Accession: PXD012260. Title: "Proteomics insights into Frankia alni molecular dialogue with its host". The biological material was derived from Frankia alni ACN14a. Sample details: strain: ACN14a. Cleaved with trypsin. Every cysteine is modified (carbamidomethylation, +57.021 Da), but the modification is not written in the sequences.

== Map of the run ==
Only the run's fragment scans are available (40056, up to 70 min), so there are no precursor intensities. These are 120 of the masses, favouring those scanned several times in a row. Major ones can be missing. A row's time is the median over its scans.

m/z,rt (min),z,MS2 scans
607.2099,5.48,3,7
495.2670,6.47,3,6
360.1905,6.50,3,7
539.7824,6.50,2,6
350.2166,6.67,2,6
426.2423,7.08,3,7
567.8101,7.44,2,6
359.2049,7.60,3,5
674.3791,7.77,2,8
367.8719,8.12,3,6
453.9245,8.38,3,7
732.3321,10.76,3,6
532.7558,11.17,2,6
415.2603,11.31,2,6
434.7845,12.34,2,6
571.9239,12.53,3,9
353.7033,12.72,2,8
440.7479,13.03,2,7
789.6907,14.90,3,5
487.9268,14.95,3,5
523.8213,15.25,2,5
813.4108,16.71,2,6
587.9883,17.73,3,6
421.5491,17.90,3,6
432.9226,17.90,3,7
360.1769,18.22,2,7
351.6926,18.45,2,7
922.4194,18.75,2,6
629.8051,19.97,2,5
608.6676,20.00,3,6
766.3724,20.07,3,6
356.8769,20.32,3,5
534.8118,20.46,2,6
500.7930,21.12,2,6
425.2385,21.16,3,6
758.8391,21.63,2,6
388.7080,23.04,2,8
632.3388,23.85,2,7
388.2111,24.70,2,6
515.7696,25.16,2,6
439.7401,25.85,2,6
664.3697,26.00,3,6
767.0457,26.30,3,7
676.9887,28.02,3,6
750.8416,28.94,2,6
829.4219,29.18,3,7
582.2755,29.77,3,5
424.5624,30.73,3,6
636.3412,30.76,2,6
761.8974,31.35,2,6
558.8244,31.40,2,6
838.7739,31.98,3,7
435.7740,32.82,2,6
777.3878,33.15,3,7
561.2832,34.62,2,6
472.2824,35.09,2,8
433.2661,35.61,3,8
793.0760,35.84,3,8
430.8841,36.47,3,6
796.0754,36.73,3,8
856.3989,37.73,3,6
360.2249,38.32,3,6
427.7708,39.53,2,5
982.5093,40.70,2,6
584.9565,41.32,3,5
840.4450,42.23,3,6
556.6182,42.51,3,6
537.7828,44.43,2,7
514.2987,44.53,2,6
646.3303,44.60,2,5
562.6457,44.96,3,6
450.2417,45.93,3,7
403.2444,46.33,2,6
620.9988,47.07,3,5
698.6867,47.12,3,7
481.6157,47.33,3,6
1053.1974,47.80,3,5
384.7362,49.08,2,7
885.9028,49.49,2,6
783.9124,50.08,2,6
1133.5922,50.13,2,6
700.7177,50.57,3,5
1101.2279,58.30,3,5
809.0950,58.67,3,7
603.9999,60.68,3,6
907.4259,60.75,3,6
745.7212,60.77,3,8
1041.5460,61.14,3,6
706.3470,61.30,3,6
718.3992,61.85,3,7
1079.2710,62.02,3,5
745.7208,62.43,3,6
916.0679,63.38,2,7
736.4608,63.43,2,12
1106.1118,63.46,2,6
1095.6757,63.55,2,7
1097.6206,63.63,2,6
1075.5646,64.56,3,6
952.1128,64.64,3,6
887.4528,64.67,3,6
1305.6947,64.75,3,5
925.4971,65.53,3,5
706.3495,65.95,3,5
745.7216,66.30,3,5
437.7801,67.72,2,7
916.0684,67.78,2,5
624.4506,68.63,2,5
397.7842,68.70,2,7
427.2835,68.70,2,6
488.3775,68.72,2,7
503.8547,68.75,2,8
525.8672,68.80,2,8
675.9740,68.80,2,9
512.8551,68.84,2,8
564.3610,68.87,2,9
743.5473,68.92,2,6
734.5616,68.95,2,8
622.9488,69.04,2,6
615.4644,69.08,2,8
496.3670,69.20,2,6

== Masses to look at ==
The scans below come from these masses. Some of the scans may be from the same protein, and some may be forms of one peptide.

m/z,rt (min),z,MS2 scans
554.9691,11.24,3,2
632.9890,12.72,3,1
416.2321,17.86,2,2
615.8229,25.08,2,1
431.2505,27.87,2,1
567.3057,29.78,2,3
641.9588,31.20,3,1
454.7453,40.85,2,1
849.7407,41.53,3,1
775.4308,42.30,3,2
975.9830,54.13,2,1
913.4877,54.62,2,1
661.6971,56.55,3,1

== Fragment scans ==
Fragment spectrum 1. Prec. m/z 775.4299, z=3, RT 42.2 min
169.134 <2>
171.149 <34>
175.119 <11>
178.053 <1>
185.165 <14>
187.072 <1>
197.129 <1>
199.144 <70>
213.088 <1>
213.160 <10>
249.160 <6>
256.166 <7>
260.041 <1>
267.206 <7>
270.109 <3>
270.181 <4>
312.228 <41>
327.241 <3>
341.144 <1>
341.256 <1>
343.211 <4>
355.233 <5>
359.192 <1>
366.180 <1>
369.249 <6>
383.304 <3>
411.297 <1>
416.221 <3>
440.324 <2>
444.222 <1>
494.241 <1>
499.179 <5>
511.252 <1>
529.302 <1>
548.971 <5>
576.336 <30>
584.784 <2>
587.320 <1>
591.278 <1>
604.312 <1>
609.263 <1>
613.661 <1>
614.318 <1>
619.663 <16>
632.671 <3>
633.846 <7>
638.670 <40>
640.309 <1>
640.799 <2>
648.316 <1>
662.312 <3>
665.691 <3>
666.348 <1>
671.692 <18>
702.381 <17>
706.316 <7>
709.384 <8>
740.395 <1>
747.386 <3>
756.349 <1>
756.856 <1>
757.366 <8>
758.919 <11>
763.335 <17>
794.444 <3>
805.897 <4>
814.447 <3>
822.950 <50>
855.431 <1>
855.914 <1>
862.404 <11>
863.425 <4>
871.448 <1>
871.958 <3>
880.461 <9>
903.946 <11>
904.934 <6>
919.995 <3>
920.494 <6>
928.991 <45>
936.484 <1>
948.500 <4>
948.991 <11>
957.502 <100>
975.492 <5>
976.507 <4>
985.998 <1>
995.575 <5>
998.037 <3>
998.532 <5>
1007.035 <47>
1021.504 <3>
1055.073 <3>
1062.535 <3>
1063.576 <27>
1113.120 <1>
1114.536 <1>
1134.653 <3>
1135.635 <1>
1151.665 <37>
Fragment ions: 171.15 -> a(2) | 175.12 -> y(1) | 185.17 -> int(VI-CO) | 199.14 -> b(2) | 213.09 -> int(PD) | 213.16 -> int(VI) | 270.11 -> int(GPD) | 270.18 -> int(IVG) | 312.23 -> b(3) | 341.14 -> int(PDGA) | 343.21 -> y(3) | 366.18 -> int(LHD) | 369.25 -> int(VIVG) | 383.30 -> a(4) | 411.30 -> b(4) | 576.34 -> y(11)²⁺ | 587.32 -> b(12)²⁺ | 633.85 -> y(12)²⁺ | 671.69 -> y(20)³⁺ | 702.38 -> y(13)²⁺ | 709.38 -> y(21)³⁺ | 758.92 -> y(14)²⁺ | 794.44 -> y(15)²⁺ | 822.95 -> y(16)²⁺ | 871.96 -> y(17)-NH3²⁺ | 880.46 -> y(17)²⁺ | 928.99 -> y(18)²⁺ | 948.50 -> y(19)-H2O²⁺ | 948.99 -> y(19)-NH3²⁺ | 957.50 -> y(19)²⁺ | 998.04 -> y(20)-H2O²⁺ | 998.53 -> y(20)-NH3²⁺ | 1007.04 -> y(20)²⁺ | 1055.07 -> y(21)-NH3²⁺ | 1063.58 -> y(21)²⁺ | 1113.12 -> y(22)²⁺ | 1151.67 -> y(11)
Peptide: VVIVGPDGALHDGPQTVLGRPAR (prob. 0.99)
Protein: Bacterial proteasome activator (FRAAL6599, Q0RBG4)

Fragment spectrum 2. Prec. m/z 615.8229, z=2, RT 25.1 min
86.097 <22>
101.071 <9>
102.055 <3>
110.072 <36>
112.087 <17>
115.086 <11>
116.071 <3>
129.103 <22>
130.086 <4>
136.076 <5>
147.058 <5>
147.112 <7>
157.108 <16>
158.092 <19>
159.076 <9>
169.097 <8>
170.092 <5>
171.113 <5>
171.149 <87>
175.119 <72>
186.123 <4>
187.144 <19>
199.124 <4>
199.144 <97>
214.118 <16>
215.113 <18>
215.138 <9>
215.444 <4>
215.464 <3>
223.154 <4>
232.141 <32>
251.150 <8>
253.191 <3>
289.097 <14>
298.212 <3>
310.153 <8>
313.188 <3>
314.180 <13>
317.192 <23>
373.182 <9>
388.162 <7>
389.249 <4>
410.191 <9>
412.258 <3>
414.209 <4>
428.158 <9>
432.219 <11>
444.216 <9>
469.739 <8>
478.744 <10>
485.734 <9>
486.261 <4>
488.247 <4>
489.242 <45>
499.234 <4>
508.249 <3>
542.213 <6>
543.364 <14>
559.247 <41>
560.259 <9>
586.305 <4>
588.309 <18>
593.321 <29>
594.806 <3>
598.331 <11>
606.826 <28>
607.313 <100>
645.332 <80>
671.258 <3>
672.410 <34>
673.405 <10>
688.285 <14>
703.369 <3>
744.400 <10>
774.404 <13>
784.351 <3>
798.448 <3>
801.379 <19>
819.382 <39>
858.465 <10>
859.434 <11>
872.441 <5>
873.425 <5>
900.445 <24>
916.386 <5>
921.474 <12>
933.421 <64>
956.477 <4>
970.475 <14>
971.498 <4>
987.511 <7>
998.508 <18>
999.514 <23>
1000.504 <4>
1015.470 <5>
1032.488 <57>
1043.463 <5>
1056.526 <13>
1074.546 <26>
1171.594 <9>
Fragment ions: 86.10 -> immonium L/I | 102.06 -> immonium E | 112.09 -> immonium R-NH3 | 157.11 -> y(1)-H2O | 158.09 -> y(1)-NH3 | 175.12 -> y(1) | 215.11 -> y(2)-NH3 | 232.14 -> y(2) | 314.18 -> y(3)-NH3 | 373.18 -> b(3) | 444.22 -> b(4) | 542.21 -> b(5)-NH3 | 543.36 -> y(5) | 559.25 -> b(5) | 606.83 -> prec-H2O²⁺ | 607.31 -> prec-NH3²⁺ | 671.26 -> b(6)-NH3 | 672.41 -> y(6) | 688.29 -> b(6) | 784.35 -> b(7)-NH3 | 801.38 -> b(7) | 858.47 -> y(8) | 900.45 -> b(8) | 970.48 -> y(9)-NH3 | 987.51 -> y(9) | 999.51 -> b(9) | 1056.53 -> b(10) | 1074.55 -> y(10)
Peptide: RSEADELVVGR (prob. 0.99)
Protein: tRNA/RRNA methyltransferase (FRAAL6517, Q0RBP4)
Probable second peptide in the scan: TLRDALQAEGR [z=2] - 215.14 -> b(2) | 432.22 -> y(4) | 744.40 -> y(7) | 798.45 -> b(7) | 859.43 -> y(8)

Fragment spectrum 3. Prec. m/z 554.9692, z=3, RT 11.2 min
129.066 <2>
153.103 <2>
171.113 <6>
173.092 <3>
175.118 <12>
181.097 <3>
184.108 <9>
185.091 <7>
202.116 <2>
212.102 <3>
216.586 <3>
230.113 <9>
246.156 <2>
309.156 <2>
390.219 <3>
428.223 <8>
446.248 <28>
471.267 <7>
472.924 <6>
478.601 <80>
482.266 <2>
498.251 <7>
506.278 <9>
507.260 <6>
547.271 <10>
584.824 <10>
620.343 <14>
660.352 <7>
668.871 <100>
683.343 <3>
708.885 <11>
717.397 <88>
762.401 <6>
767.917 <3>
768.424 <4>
Fragment ions: 129.07 -> b(2) | 173.09 -> int(AT) | 175.12 -> y(1) | 202.12 -> a(3) | 212.10 -> b(3)-H2O | 230.11 -> b(3) | 309.16 -> b(4)-H2O | 471.27 -> y(4) | 478.60 -> y(13)³⁺ | 584.82 -> y(10)²⁺ | 620.34 -> y(11)²⁺ | 660.35 -> y(12)-NH3²⁺ | 668.87 -> y(12)²⁺ | 708.89 -> y(13)-NH3²⁺ | 717.40 -> y(13)²⁺ | 762.40 -> y(7) | 767.92 -> y(14)²⁺ | 768.42 -> y(14)²⁺ isotope
Peptide: GATPPAHLRPGHPAQR (prob. 0.99)
Protein: tRNA/RRNA methyltransferase (FRAAL6517, Q0RBP4)

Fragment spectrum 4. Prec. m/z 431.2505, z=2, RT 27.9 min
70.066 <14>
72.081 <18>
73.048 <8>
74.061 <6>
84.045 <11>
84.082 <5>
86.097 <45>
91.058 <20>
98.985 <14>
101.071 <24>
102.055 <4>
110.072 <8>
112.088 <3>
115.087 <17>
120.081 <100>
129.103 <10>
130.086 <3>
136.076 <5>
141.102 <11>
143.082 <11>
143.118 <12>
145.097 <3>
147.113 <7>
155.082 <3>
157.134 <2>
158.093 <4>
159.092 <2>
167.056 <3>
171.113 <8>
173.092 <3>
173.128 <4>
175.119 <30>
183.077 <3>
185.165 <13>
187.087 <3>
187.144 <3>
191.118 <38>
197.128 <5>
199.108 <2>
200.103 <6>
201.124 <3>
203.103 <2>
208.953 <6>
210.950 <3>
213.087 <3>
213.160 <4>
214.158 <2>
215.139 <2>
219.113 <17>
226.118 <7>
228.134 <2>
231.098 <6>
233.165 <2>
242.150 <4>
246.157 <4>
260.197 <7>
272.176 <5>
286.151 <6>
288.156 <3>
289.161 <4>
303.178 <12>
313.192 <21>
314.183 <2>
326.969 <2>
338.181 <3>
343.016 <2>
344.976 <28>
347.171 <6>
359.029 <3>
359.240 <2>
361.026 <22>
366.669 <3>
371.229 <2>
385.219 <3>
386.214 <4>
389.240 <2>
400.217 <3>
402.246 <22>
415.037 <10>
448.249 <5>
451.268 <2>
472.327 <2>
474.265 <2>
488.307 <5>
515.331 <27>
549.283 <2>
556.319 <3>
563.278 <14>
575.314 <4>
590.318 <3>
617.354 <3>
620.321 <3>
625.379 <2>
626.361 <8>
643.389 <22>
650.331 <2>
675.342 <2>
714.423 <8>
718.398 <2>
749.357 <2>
Fragment ions: 72.08 -> immonium V | 84.05 -> immonium Q-NH3 | 86.10 -> immonium L/I | 101.07 -> immonium Q | 112.09 -> immonium R-NH3 | 120.08 -> immonium F | 158.09 -> y(1)-NH3 | 175.12 -> y(1) | 185.17 -> int(LV-CO) | 191.12 -> a(2) | 200.10 -> int(AQ) | 213.16 -> int(LV) | 219.11 -> b(2) | 228.13 -> int(VQ) | 242.15 -> int(QL) | 286.15 -> y(2)-NH3 | 303.18 -> y(2) | 347.17 -> b(3) | 385.22 -> y(3)-NH3 | 402.25 -> y(3) | 515.33 -> y(4) | 626.36 -> y(5)-NH3 | 643.39 -> y(5) | 714.42 -> y(6)
Peptide: FAQLVQR (prob. 0.99)
Protein: N-acetymuramyl-L-alanine amidase (amiB, Q0RAP4)

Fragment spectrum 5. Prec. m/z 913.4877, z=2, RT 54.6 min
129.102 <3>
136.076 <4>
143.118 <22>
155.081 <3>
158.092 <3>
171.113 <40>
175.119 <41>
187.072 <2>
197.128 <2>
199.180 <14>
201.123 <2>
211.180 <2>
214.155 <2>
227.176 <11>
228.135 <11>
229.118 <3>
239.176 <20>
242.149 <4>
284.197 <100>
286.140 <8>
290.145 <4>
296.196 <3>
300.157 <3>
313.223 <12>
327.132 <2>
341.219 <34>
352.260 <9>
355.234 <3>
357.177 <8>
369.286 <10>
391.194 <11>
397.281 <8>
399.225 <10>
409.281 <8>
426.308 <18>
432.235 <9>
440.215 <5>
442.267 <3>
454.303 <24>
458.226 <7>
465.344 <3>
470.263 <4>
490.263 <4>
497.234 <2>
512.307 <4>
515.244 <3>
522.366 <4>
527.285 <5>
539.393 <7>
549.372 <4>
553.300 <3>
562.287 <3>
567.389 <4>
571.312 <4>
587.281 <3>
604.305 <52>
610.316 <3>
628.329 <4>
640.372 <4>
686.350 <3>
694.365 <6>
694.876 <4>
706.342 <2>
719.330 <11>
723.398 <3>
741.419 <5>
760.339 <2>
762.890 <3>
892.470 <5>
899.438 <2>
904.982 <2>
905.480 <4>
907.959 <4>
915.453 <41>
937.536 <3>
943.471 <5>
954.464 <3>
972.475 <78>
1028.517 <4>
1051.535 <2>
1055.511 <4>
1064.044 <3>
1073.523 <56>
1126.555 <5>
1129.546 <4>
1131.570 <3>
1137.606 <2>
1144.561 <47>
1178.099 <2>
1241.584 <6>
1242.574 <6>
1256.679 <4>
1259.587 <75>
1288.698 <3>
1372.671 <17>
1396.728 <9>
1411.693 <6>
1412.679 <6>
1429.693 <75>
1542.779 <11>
Fragment ions: 143.12 -> a(2) | 155.08 -> int(GP) | 158.09 -> y(1)-NH3 | 171.11 -> b(2) | 175.12 -> y(1) | 187.07 -> int(DA) | 197.13 -> int(PV) | 199.18 -> int(IL-CO) | 201.12 -> int(VT) | 227.18 -> int(IL) | 229.12 -> int(ID) | 284.20 -> b(3) | 286.14 -> int(GID) | 290.15 -> y(2) | 300.16 -> int(IDA) | 357.18 -> int(GIDA) | 369.29 -> a(4) | 391.19 -> y(3) | 397.28 -> b(4) | 399.23 -> int(IGID) | 426.31 -> a(5) | 454.30 -> b(5) | 490.26 -> y(4) | 539.39 -> a(6) | 549.37 -> b(6)-H2O | 567.39 -> b(6) | 587.28 -> y(5)-NH3 | 604.31 -> y(5) | 706.34 -> y(14)-H2O²⁺ | 719.33 -> y(6) | 762.89 -> y(15)-H2O²⁺ | 904.98 -> prec-NH3²⁺ | 905.48 -> prec-NH3²⁺ isotope | 915.45 -> y(8) | 954.46 -> y(9)-H2O | 972.48 -> y(9) | 1055.51 -> y(10)-H2O | 1073.52 -> y(10) | 1126.56 -> y(11)-H2O | 1144.56 -> y(11) | 1241.58 -> y(12)-H2O | 1259.59 -> y(12) | 1372.67 -> y(13) | 1411.69 -> y(14)-H2O | 1429.69 -> y(14) | 1542.78 -> y(15)
Peptide: GILIGIDATGPVDNVTDR (prob. 0.99)
Protein: Adenylate kinase (adk, Q0RRQ0)

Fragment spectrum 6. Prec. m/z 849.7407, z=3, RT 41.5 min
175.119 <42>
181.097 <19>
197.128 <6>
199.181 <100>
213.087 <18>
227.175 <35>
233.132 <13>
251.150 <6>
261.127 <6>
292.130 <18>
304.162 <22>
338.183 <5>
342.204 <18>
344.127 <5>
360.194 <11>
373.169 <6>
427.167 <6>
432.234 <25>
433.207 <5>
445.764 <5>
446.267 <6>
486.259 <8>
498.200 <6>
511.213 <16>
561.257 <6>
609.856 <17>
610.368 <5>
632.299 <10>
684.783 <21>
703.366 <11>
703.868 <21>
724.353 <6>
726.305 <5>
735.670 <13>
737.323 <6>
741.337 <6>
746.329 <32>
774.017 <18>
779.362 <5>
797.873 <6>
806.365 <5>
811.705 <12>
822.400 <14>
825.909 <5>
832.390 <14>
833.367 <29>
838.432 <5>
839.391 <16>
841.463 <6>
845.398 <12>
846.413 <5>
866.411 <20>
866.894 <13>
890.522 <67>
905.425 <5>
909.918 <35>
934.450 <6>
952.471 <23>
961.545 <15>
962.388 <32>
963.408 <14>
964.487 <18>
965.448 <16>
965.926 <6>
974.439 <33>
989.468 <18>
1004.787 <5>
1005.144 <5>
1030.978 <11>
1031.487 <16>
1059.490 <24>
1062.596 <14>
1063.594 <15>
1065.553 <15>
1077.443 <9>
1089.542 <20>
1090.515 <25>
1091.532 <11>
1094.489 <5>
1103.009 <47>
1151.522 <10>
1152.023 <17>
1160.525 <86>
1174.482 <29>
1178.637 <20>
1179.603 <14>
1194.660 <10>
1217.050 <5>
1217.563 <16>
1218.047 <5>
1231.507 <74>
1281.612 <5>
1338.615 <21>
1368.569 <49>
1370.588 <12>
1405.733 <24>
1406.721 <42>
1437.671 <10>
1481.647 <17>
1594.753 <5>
Fragment ions: 175.12 -> y(1) | 199.18 -> a(2) | 213.09 -> int(PD) | 227.18 -> b(2) | 251.15 -> int(HL) | 304.16 -> y(2) | 338.18 -> int(SHL) | 342.20 -> b(3) | 373.17 -> int(LDSG) | 433.21 -> y(3) | 486.26 -> b(5) | 684.78 -> y(12)²⁺ | 735.67 -> y(20)³⁺ | 741.34 -> y(13)²⁺ | 746.33 -> y(6) | 774.02 -> y(21)³⁺ | 797.87 -> y(14)²⁺ | 811.71 -> y(22)³⁺ | 833.37 -> y(7) | 866.41 -> y(15)²⁺ | 909.92 -> y(16)²⁺ | 934.45 -> b(9)-H2O | 952.47 -> b(9) | 962.39 -> y(8) | 965.45 -> y(17)-H2O²⁺ | 965.93 -> y(17)-NH3²⁺ | 974.44 -> y(17)²⁺ | 1030.98 -> y(18)²⁺ | 1031.49 -> y(18)²⁺ isotope | 1059.49 -> y(19)²⁺ | 1065.55 -> b(10) | 1077.44 -> y(9) | 1094.49 -> y(20)-NH3²⁺ | 1103.01 -> y(20)²⁺ | 1151.52 -> y(21)-H2O²⁺ | 1152.02 -> y(21)-NH3²⁺ | 1160.53 -> y(21)²⁺ | 1174.48 -> y(10) | 1178.64 -> b(11) | 1217.05 -> y(22)²⁺ | 1231.51 -> y(11) | 1368.57 -> y(12) | 1481.65 -> y(13) | 1594.75 -> y(14)
Peptide: LLDSGLESHLIHGPDESPSEEER isolated at M+1 (prob. 0.99)
Protein: N-acetymuramyl-L-alanine amidase (amiB, Q0RAP4)

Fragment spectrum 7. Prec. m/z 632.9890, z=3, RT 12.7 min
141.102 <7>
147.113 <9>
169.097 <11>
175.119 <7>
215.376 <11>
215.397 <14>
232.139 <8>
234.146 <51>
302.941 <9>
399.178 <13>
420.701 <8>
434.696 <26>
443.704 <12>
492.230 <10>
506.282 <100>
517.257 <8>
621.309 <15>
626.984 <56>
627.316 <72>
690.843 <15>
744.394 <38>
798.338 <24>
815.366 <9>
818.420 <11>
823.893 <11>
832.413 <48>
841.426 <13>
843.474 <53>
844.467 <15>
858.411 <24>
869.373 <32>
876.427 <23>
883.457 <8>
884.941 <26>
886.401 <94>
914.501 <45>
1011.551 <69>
Fragment ions: 141.10 -> int(AP-CO) | 147.11 -> y(1) | 169.10 -> int(AP) | 234.15 -> y(2) | 399.18 -> b(8)-H2O²⁺ | 434.70 -> b(9)-H2O²⁺ | 443.70 -> b(9)²⁺ | 492.23 -> b(10)²⁺ | 506.28 -> y(10)²⁺ | 517.26 -> y(5) | 626.98 -> prec-H2O³⁺ | 627.32 -> prec-NH3³⁺ | 690.84 -> b(14)²⁺ | 744.39 -> y(7) | 798.34 -> b(8)-NH3 | 815.37 -> b(8) | 823.89 -> b(17)-NH3²⁺ | 832.41 -> b(17)²⁺ | 841.43 -> y(17)²⁺ | 843.47 -> y(8) | 869.37 -> b(9)-NH3 | 876.43 -> y(18)-NH3²⁺ | 884.94 -> y(18)²⁺ | 886.40 -> b(9) | 914.50 -> y(9) | 1011.55 -> y(10)
Peptide: QSGERGEAAPAVARPGESK (prob. 0.99)
Protein: N-acetymuramyl-L-alanine amidase (amiB, Q0RAP4)

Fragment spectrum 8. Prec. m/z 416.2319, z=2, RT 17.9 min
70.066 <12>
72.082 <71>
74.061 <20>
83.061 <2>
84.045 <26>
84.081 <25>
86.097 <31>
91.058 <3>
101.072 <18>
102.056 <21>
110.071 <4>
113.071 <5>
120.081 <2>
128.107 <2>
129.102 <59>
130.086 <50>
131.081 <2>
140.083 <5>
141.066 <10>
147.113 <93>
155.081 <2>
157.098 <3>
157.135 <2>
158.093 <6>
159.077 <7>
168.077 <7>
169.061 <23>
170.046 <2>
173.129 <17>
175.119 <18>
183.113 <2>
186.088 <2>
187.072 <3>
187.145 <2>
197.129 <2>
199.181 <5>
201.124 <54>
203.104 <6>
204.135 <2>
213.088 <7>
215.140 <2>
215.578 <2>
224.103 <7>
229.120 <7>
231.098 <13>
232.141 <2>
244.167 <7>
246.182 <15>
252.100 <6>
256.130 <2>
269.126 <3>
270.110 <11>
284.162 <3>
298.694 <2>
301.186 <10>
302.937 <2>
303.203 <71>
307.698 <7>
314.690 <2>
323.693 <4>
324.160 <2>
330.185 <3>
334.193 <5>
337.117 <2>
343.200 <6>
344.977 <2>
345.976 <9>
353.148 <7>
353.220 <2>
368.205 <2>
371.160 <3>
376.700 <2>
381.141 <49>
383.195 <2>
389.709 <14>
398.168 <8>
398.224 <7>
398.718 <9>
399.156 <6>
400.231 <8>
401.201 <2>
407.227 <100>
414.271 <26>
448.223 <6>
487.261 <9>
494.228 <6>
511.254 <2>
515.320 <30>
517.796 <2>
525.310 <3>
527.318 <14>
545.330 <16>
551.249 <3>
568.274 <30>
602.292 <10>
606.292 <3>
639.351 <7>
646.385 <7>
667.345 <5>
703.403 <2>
Fragment ions: 72.08 -> immonium V | 74.06 -> immonium T | 84.05 -> immonium E-H2O | 84.08 -> immonium K-NH3 | 86.10 -> immonium L/I | 101.07 -> a(1) | 102.06 -> immonium E | 129.10 -> y(1)-H2O | 130.09 -> y(1)-NH3 | 131.08 -> int(GT-CO) | 141.07 -> int(GT-H2O) | 147.11 -> y(1) | 157.10 -> int(GV) | 158.09 -> a(2) | 159.08 -> int(GT) | 168.08 -> b(2)-H2O | 169.06 -> b(2)-NH3 | 186.09 -> b(2) | 203.10 -> int(TE-CO) | 213.09 -> int(TE-H2O) | 231.10 -> int(TE) | 246.18 -> y(2) | 269.13 -> b(3)-H2O | 270.11 -> b(3)-NH3 | 303.20 -> y(3) | 314.69 -> y(6)-H2O²⁺ | 323.69 -> y(6)²⁺ | 343.20 -> y(7)-H2O²⁺ | 398.17 -> b(4)-H2O | 399.16 -> b(4)-NH3 | 401.20 -> int(GTEL) | 407.23 -> prec-H2O²⁺ | 511.25 -> b(5)-H2O | 527.32 -> y(5)-H2O | 545.33 -> y(5) | 568.27 -> b(6)-H2O | 646.39 -> y(6) | 667.35 -> b(7)-H2O | 703.40 -> y(7)
Peptide: QGTELGVK (prob. 0.99)
Protein: Adenylate kinase (adk, Q0RRQ0)

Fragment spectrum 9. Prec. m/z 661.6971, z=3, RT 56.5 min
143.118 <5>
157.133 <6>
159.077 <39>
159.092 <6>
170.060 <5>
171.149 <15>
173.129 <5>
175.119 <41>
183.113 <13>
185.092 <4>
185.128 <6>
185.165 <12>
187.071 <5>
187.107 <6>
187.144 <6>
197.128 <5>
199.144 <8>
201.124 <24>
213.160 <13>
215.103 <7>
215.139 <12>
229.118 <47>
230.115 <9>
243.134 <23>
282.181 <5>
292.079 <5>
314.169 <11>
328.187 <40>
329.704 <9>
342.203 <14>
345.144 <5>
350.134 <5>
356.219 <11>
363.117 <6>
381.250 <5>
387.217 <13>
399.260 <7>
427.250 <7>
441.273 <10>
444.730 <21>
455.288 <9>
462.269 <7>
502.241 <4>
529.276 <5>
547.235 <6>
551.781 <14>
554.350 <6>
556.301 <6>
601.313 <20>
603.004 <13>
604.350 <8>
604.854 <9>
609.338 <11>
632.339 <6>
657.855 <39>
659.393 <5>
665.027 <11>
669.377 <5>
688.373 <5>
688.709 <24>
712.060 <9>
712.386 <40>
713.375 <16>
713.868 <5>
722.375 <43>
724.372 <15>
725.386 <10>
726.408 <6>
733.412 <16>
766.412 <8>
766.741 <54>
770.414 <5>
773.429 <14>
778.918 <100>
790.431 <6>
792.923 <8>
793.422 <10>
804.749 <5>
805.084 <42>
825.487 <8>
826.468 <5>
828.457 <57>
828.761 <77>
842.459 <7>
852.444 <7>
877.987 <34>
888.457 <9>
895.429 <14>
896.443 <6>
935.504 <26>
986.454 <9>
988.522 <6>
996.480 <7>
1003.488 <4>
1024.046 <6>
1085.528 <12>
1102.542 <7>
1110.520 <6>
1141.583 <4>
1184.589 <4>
Fragment ions: 171.15 -> int(VV-CO) | 175.12 -> y(1) | 185.17 -> int(VL-CO) | 187.11 -> int(DV-CO) | 199.14 -> int(VV) | 201.12 -> a(2) | 213.16 -> int(VL) | 215.10 -> int(DV) | 215.14 -> int(LE-CO) | 229.12 -> b(2) | 243.13 -> int(LE) | 314.17 -> int(DVV) | 328.19 -> b(3) | 329.70 -> y(5)²⁺ | 342.20 -> int(VLE) | 356.22 -> int(LEL) | 387.22 -> y(6)²⁺ | 399.26 -> a(4) | 427.25 -> b(4) | 441.27 -> int(VVLE) | 444.73 -> y(7)²⁺ | 455.29 -> int(VLEL) | 502.24 -> y(8)²⁺ | 551.78 -> y(9)²⁺ | 601.31 -> y(10)²⁺ | 657.86 -> y(11)²⁺ | 669.38 -> b(6) | 713.38 -> y(12)-H2O²⁺ | 713.87 -> y(12)-NH3²⁺ | 722.38 -> y(12)²⁺ | 770.41 -> y(13)-NH3²⁺ | 773.43 -> y(6) | 778.92 -> y(13)²⁺ | 828.46 -> y(14)²⁺ | 877.99 -> y(15)²⁺ | 888.46 -> y(7) | 935.50 -> y(16)²⁺ | 986.45 -> y(8)-NH3 | 1003.49 -> y(8) | 1085.53 -> y(9)-NH3 | 1102.54 -> y(9) | 1184.59 -> y(10)-NH3
Peptide: LDVVLELVVDDDEVVRR (prob. 0.99)
Protein: Adenylate kinase (adk, Q0RRQ0)
Probable second peptide in the scan: MCAIALLTNTGNDFTVSR [z=3] - 292.08 -> b(2) | 363.12 -> b(3) | 462.27 -> y(4) | 547.24 -> b(5) | 609.34 -> y(5) | 895.43 -> y(8) | 996.48 -> y(9) | 1110.52 -> y(10)

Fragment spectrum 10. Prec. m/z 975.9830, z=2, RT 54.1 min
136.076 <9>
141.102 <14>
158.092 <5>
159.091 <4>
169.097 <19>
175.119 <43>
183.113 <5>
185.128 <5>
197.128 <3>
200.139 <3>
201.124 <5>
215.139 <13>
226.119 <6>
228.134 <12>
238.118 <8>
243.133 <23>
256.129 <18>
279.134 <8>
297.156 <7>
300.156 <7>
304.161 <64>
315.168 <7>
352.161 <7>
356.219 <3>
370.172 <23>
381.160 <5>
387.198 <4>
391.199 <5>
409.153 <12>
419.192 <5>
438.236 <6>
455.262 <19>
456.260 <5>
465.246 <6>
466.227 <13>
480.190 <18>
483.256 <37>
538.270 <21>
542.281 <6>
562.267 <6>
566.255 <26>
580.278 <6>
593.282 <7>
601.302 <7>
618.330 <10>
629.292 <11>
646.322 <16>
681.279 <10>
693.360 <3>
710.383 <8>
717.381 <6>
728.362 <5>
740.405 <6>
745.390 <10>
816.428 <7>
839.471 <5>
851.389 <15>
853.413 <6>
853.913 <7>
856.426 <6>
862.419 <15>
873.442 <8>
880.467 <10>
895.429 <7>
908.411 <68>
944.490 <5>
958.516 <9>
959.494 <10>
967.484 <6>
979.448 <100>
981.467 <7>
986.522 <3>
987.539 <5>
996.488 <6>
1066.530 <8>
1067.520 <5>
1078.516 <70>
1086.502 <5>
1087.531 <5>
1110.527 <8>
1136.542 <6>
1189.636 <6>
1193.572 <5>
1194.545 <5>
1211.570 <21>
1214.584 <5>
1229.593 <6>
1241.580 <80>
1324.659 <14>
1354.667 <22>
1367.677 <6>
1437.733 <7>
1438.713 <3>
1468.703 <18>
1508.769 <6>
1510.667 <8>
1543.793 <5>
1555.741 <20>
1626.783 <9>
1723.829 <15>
Fragment ions: 136.08 -> immonium Y | 141.10 -> int(PA-CO) | 158.09 -> y(1)-NH3 | 169.10 -> int(PA) | 175.12 -> y(1) | 197.13 -> int(VP) | 200.14 -> a(3) | 228.13 -> b(3) | 238.12 -> int(PAS-H2O) | 256.13 -> int(PAS) | 297.16 -> int(SNL-H2O) | 304.16 -> y(2) | 315.17 -> int(SNL) | 370.17 -> int(PASN) | 391.20 -> int(NLY) | 419.19 -> y(3) | 455.26 -> a(6) | 465.25 -> b(6)-H2O | 483.26 -> b(6) | 566.26 -> y(4) | 580.28 -> b(7)-NH3 | 646.32 -> int(PASNLY) | 681.28 -> y(5) | 693.36 -> b(8)-NH3 | 710.38 -> b(8) | 851.39 -> y(7) | 853.41 -> y(16)-H2O²⁺ | 853.91 -> y(16)-NH3²⁺ | 856.43 -> b(9)-NH3 | 862.42 -> y(16)²⁺ | 873.44 -> b(9) | 908.41 -> y(8) | 979.45 -> y(9) | 1078.52 -> y(10) | 1241.58 -> y(11) | 1354.67 -> y(12) | 1468.70 -> y(13) | 1555.74 -> y(14) | 1626.78 -> y(15) | 1723.83 -> y(16)
Peptide: AGVPASNLYVAGGLDFDER (prob. 0.99)
Protein: tRNA/RRNA methyltransferase (FRAAL6517, Q0RBP4)

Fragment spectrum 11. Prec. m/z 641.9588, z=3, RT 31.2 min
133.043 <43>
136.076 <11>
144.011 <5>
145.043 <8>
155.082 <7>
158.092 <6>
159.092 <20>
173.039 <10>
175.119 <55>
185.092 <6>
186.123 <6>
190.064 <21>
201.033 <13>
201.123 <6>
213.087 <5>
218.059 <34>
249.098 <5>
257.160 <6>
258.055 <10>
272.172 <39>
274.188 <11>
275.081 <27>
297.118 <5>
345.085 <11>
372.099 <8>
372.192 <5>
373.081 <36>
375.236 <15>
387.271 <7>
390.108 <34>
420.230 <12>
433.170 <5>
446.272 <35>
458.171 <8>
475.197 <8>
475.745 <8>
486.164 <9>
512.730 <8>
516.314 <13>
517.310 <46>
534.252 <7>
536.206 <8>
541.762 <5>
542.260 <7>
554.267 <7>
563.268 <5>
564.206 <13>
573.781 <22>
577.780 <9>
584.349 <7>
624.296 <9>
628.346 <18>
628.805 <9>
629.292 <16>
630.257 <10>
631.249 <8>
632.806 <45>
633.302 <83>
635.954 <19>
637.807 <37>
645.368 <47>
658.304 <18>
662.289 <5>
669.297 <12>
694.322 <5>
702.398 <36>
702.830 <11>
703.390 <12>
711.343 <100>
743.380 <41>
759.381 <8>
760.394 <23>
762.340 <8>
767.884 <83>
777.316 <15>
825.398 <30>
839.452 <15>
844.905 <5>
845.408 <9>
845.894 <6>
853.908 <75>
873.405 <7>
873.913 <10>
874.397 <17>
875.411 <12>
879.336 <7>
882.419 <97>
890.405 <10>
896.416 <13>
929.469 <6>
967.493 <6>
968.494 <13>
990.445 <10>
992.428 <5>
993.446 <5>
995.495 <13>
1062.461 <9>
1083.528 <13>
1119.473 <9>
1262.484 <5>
Fragment ions: 133.04 -> a(1) | 158.09 -> y(1)-NH3 | 175.12 -> y(1) | 190.06 -> a(2) | 201.12 -> int(TV) | 218.06 -> b(2) | 257.16 -> y(2)-NH3 | 274.19 -> y(2) | 275.08 -> b(3) | 372.10 -> b(4)-H2O | 372.19 -> y(7)-NH3²⁺ | 375.24 -> y(3) | 390.11 -> b(4) | 446.27 -> y(4) | 517.31 -> y(5) | 573.78 -> y(10)²⁺ | 628.35 -> y(6)-NH3 | 628.81 -> y(11)-H2O²⁺ | 629.29 -> y(11)-NH3²⁺ | 631.25 -> b(11)-H2O²⁺ | 635.95 -> prec-H2O³⁺ | 637.81 -> y(11)²⁺ | 645.37 -> y(6) | 702.83 -> y(12)-NH3²⁺ | 711.34 -> y(12)²⁺ | 760.39 -> y(7) | 767.88 -> y(13)²⁺ | 825.40 -> y(14)²⁺ | 844.91 -> y(15)-H2O²⁺ | 845.41 -> y(15)-H2O²⁺ isotope | 853.91 -> y(15)²⁺ | 873.41 -> y(16)-H2O²⁺ | 873.91 -> y(16)-NH3²⁺ | 882.42 -> y(16)²⁺ | 990.45 -> y(9) | 1262.48 -> b(11)-NH3
Peptide: CGGDLFQRDDDQAATVR (prob. 0.99)
Protein: Adenylate kinase (adk, Q0RRQ0)

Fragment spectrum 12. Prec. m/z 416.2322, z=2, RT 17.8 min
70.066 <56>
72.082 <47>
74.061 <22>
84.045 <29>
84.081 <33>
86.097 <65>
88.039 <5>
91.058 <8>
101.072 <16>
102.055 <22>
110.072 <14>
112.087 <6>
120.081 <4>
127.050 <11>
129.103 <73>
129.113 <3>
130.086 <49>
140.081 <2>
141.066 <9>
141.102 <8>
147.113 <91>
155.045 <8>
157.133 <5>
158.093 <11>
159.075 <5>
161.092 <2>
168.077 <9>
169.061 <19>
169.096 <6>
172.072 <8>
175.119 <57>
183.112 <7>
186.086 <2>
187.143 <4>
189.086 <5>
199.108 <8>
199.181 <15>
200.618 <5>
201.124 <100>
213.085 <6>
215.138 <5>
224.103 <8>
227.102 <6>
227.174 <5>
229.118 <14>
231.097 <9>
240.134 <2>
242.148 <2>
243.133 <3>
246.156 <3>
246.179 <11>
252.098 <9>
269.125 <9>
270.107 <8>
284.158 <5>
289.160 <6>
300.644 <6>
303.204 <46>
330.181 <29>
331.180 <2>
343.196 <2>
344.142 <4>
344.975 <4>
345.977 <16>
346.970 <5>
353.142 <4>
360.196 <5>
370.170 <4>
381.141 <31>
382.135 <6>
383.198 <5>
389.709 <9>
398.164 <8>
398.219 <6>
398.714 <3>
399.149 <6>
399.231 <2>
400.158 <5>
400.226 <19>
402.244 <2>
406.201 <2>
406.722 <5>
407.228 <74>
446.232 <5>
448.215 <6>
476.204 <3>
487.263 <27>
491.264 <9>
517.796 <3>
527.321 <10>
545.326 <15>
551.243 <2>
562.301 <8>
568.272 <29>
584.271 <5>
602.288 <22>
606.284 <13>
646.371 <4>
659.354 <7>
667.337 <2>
Same precursor as scan 8 and at about the same time. Recurring here: scan 8's b(2), y(1), y(2), y(3), y(5) and y(6).
Fragment ions: 72.08 -> immonium V | 74.06 -> immonium T | 84.05 -> immonium E-H2O | 84.08 -> immonium K-NH3 | 86.10 -> immonium L/I | 101.07 -> a(1) | 102.06 -> immonium E | 129.10 -> y(1)-H2O | 130.09 -> y(1)-NH3 | 147.11 -> y(1) | 158.09 -> a(2) | 168.08 -> b(2)-H2O | 169.06 -> b(2)-NH3 | 186.09 -> b(2) | 246.18 -> y(2) | 269.13 -> b(3)-H2O | 270.11 -> b(3)-NH3 | 303.20 -> y(3) | 343.20 -> y(7)-H2O²⁺ | 398.16 -> b(4)-H2O | 399.15 -> b(4)-NH3 | 407.23 -> prec-H2O²⁺ | 527.32 -> y(5)-H2O | 545.33 -> y(5) | 568.27 -> b(6)-H2O | 646.37 -> y(6) | 667.34 -> b(7)-H2O
Peptide: QGTELGVK (prob. 0.98)
Protein: Adenylate kinase (adk, Q0RRQ0)

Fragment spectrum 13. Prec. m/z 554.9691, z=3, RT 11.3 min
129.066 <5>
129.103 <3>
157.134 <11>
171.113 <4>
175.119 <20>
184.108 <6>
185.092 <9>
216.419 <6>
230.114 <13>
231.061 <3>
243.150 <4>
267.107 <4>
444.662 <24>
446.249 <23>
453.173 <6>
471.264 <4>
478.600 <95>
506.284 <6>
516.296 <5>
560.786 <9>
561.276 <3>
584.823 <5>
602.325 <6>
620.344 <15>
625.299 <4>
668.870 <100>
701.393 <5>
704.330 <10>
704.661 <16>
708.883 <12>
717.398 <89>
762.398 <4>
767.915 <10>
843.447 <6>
Same precursor as scan 3 and at about the same time. Shared peaks include scan 3's y(4), y(7), y(10)²⁺, y(11)²⁺, y(12)²⁺, y(13)²⁺, y(13)³⁺ and y(14)²⁺.
Fragment ions: 129.07 -> b(2) | 175.12 -> y(1) | 230.11 -> b(3) | 471.26 -> y(4) | 478.60 -> y(13)³⁺ | 516.30 -> y(9)²⁺ | 584.82 -> y(10)²⁺ | 620.34 -> y(11)²⁺ | 668.87 -> y(12)²⁺ | 708.88 -> y(13)-NH3²⁺ | 717.40 -> y(13)²⁺ | 762.40 -> y(7) | 767.92 -> y(14)²⁺
Peptide: GATPPAHLRPGHPAQR (prob. 0.99)
Protein: tRNA/RRNA methyltransferase (FRAAL6517, Q0RBP4)

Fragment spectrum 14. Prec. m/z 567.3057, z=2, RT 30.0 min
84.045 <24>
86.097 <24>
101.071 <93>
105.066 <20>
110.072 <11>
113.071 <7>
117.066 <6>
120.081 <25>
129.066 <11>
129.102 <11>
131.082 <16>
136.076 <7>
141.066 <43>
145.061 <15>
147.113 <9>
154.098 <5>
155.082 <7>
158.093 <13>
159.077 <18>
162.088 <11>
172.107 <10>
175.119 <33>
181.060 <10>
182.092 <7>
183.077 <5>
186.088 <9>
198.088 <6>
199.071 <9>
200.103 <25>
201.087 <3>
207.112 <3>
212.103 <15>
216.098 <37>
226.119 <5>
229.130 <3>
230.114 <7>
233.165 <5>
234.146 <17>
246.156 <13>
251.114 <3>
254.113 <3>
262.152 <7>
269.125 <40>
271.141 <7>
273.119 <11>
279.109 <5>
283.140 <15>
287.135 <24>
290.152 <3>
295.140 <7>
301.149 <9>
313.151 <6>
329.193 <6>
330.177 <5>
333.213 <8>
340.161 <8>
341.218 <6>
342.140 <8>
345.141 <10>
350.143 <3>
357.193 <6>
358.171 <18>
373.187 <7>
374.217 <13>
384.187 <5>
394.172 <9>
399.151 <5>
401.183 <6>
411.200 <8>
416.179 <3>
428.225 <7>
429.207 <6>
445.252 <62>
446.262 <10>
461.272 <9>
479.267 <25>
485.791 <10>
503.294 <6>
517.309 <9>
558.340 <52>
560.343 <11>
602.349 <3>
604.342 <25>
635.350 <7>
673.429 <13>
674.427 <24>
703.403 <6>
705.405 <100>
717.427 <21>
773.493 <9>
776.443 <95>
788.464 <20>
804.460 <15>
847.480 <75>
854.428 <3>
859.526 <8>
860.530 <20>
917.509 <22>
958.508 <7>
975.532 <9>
Fragment ions: 84.05 -> immonium Q-NH3 | 86.10 -> immonium L/I | 101.07 -> immonium Q | 120.08 -> immonium F | 131.08 -> a(2) | 141.07 -> b(2)-H2O | 158.09 -> y(1)-NH3 | 159.08 -> b(2) | 172.11 -> int(QA-CO) | 175.12 -> y(1) | 200.10 -> int(QA) | 212.10 -> int(TQ-H2O) | 229.13 -> y(2)-NH3 | 230.11 -> int(TQ) | 246.16 -> y(2) | 269.13 -> b(3)-H2O | 271.14 -> int(QAA) | 283.14 -> int(TQA-H2O) | 287.14 -> b(3) | 290.15 -> int(AAF) | 301.15 -> int(TQA) | 330.18 -> a(4) | 340.16 -> b(4)-H2O | 357.19 -> y(3)-NH3 | 358.17 -> b(4) | 374.22 -> y(3) | 411.20 -> b(5)-H2O | 428.23 -> y(4)-NH3 | 429.21 -> b(5) | 445.25 -> y(4) | 558.34 -> y(5) | 705.41 -> y(6) | 776.44 -> y(7) | 847.48 -> y(8) | 958.51 -> y(9)-NH3 | 975.53 -> y(9)
Peptide: GTQAAFIAQAR (prob. 0.99)
Protein: Adenylate kinase (adk, Q0RRQ0)
Probable second peptide in the scan: SQEALSAAISR [z=2] - 216.10 -> b(2) | 262.15 -> y(2) | 345.14 -> b(3) | 416.18 -> b(4) | 517.31 -> y(5) | 604.34 -> y(6) | 717.43 -> y(7) | 788.46 -> y(8) | 917.51 -> y(9)

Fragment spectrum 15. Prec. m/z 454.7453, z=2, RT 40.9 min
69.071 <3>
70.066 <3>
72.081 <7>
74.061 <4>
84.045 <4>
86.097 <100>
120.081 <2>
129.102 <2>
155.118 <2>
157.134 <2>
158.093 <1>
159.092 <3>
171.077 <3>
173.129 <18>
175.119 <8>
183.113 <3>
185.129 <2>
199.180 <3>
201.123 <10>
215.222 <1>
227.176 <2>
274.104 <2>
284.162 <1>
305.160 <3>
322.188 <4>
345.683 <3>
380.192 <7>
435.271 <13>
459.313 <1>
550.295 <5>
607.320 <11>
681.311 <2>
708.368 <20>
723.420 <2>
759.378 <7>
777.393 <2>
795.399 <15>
Fragment ions: 74.06 -> immonium T | 86.10 -> immonium L/I | 120.08 -> immonium F | 158.09 -> y(1)-NH3 | 173.13 -> a(2) | 175.12 -> y(1) | 183.11 -> b(2)-H2O | 201.12 -> b(2) | 274.10 -> int(TGD) | 284.16 -> b(3)-H2O | 305.16 -> y(2)-NH3 | 322.19 -> y(2) | 345.68 -> y(6)-H2O²⁺ | 435.27 -> y(3) | 550.30 -> y(4) | 607.32 -> y(5) | 708.37 -> y(6) | 777.39 -> y(7)-H2O | 795.40 -> y(7)
Peptide: ISTGDIFR (prob. 0.99)
Protein: Adenylate kinase (adk, Q0RRQ0)

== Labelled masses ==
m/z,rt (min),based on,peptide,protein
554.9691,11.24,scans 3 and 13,GATPPAHLRPGHPAQR,tRNA/RRNA methyltransferase (Q0RBP4)
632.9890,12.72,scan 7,QSGERGEAAPAVARPGESK,amiB
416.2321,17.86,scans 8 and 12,QGTELGVK,adk
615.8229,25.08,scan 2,RSEADELVVGR,tRNA/RRNA methyltransferase (Q0RBP4)
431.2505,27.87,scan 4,FAQLVQR,amiB
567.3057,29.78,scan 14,GTQAAFIAQAR,adk
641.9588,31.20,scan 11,CGGDLFQRDDDQAATVR,adk
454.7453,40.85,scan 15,ISTGDIFR,adk
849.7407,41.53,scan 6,LLDSGLESHLIHGPDESPSEEER isolated at M+1,amiB
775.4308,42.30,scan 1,VVIVGPDGALHDGPQTVLGRPAR,Bacterial proteasome activator (Q0RBG4)
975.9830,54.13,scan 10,AGVPASNLYVAGGLDFDER,tRNA/RRNA methyltransferase (Q0RBP4)
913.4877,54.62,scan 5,GILIGIDATGPVDNVTDR,adk
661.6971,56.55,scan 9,LDVVLELVVDDDEVVRR,adk

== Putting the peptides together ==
- Scans 2, 3, 10 and 13: 3 peptides of tRNA/RRNA methyltransferase (FRAAL6517, Q0RBP4). These scans cover residues 47-62, 101-111 and 120-138 of its 348 residues.
- Scans 4, 6 and 7: 3 peptides of N-acetymuramyl-L-alanine amidase (amiB, Q0RAP4). These scans cover residues 29-47, 262-284 and 330-336 of its 423 residues.
- Scans 5, 8, 9, 11, 12, 14 and 15: 6 peptides of Adenylate kinase (adk, Q0RRQ0). These scans cover residues 14-24, 29-36, 41-48, 107-123, 153-169 and 190-207 of its 217 residues.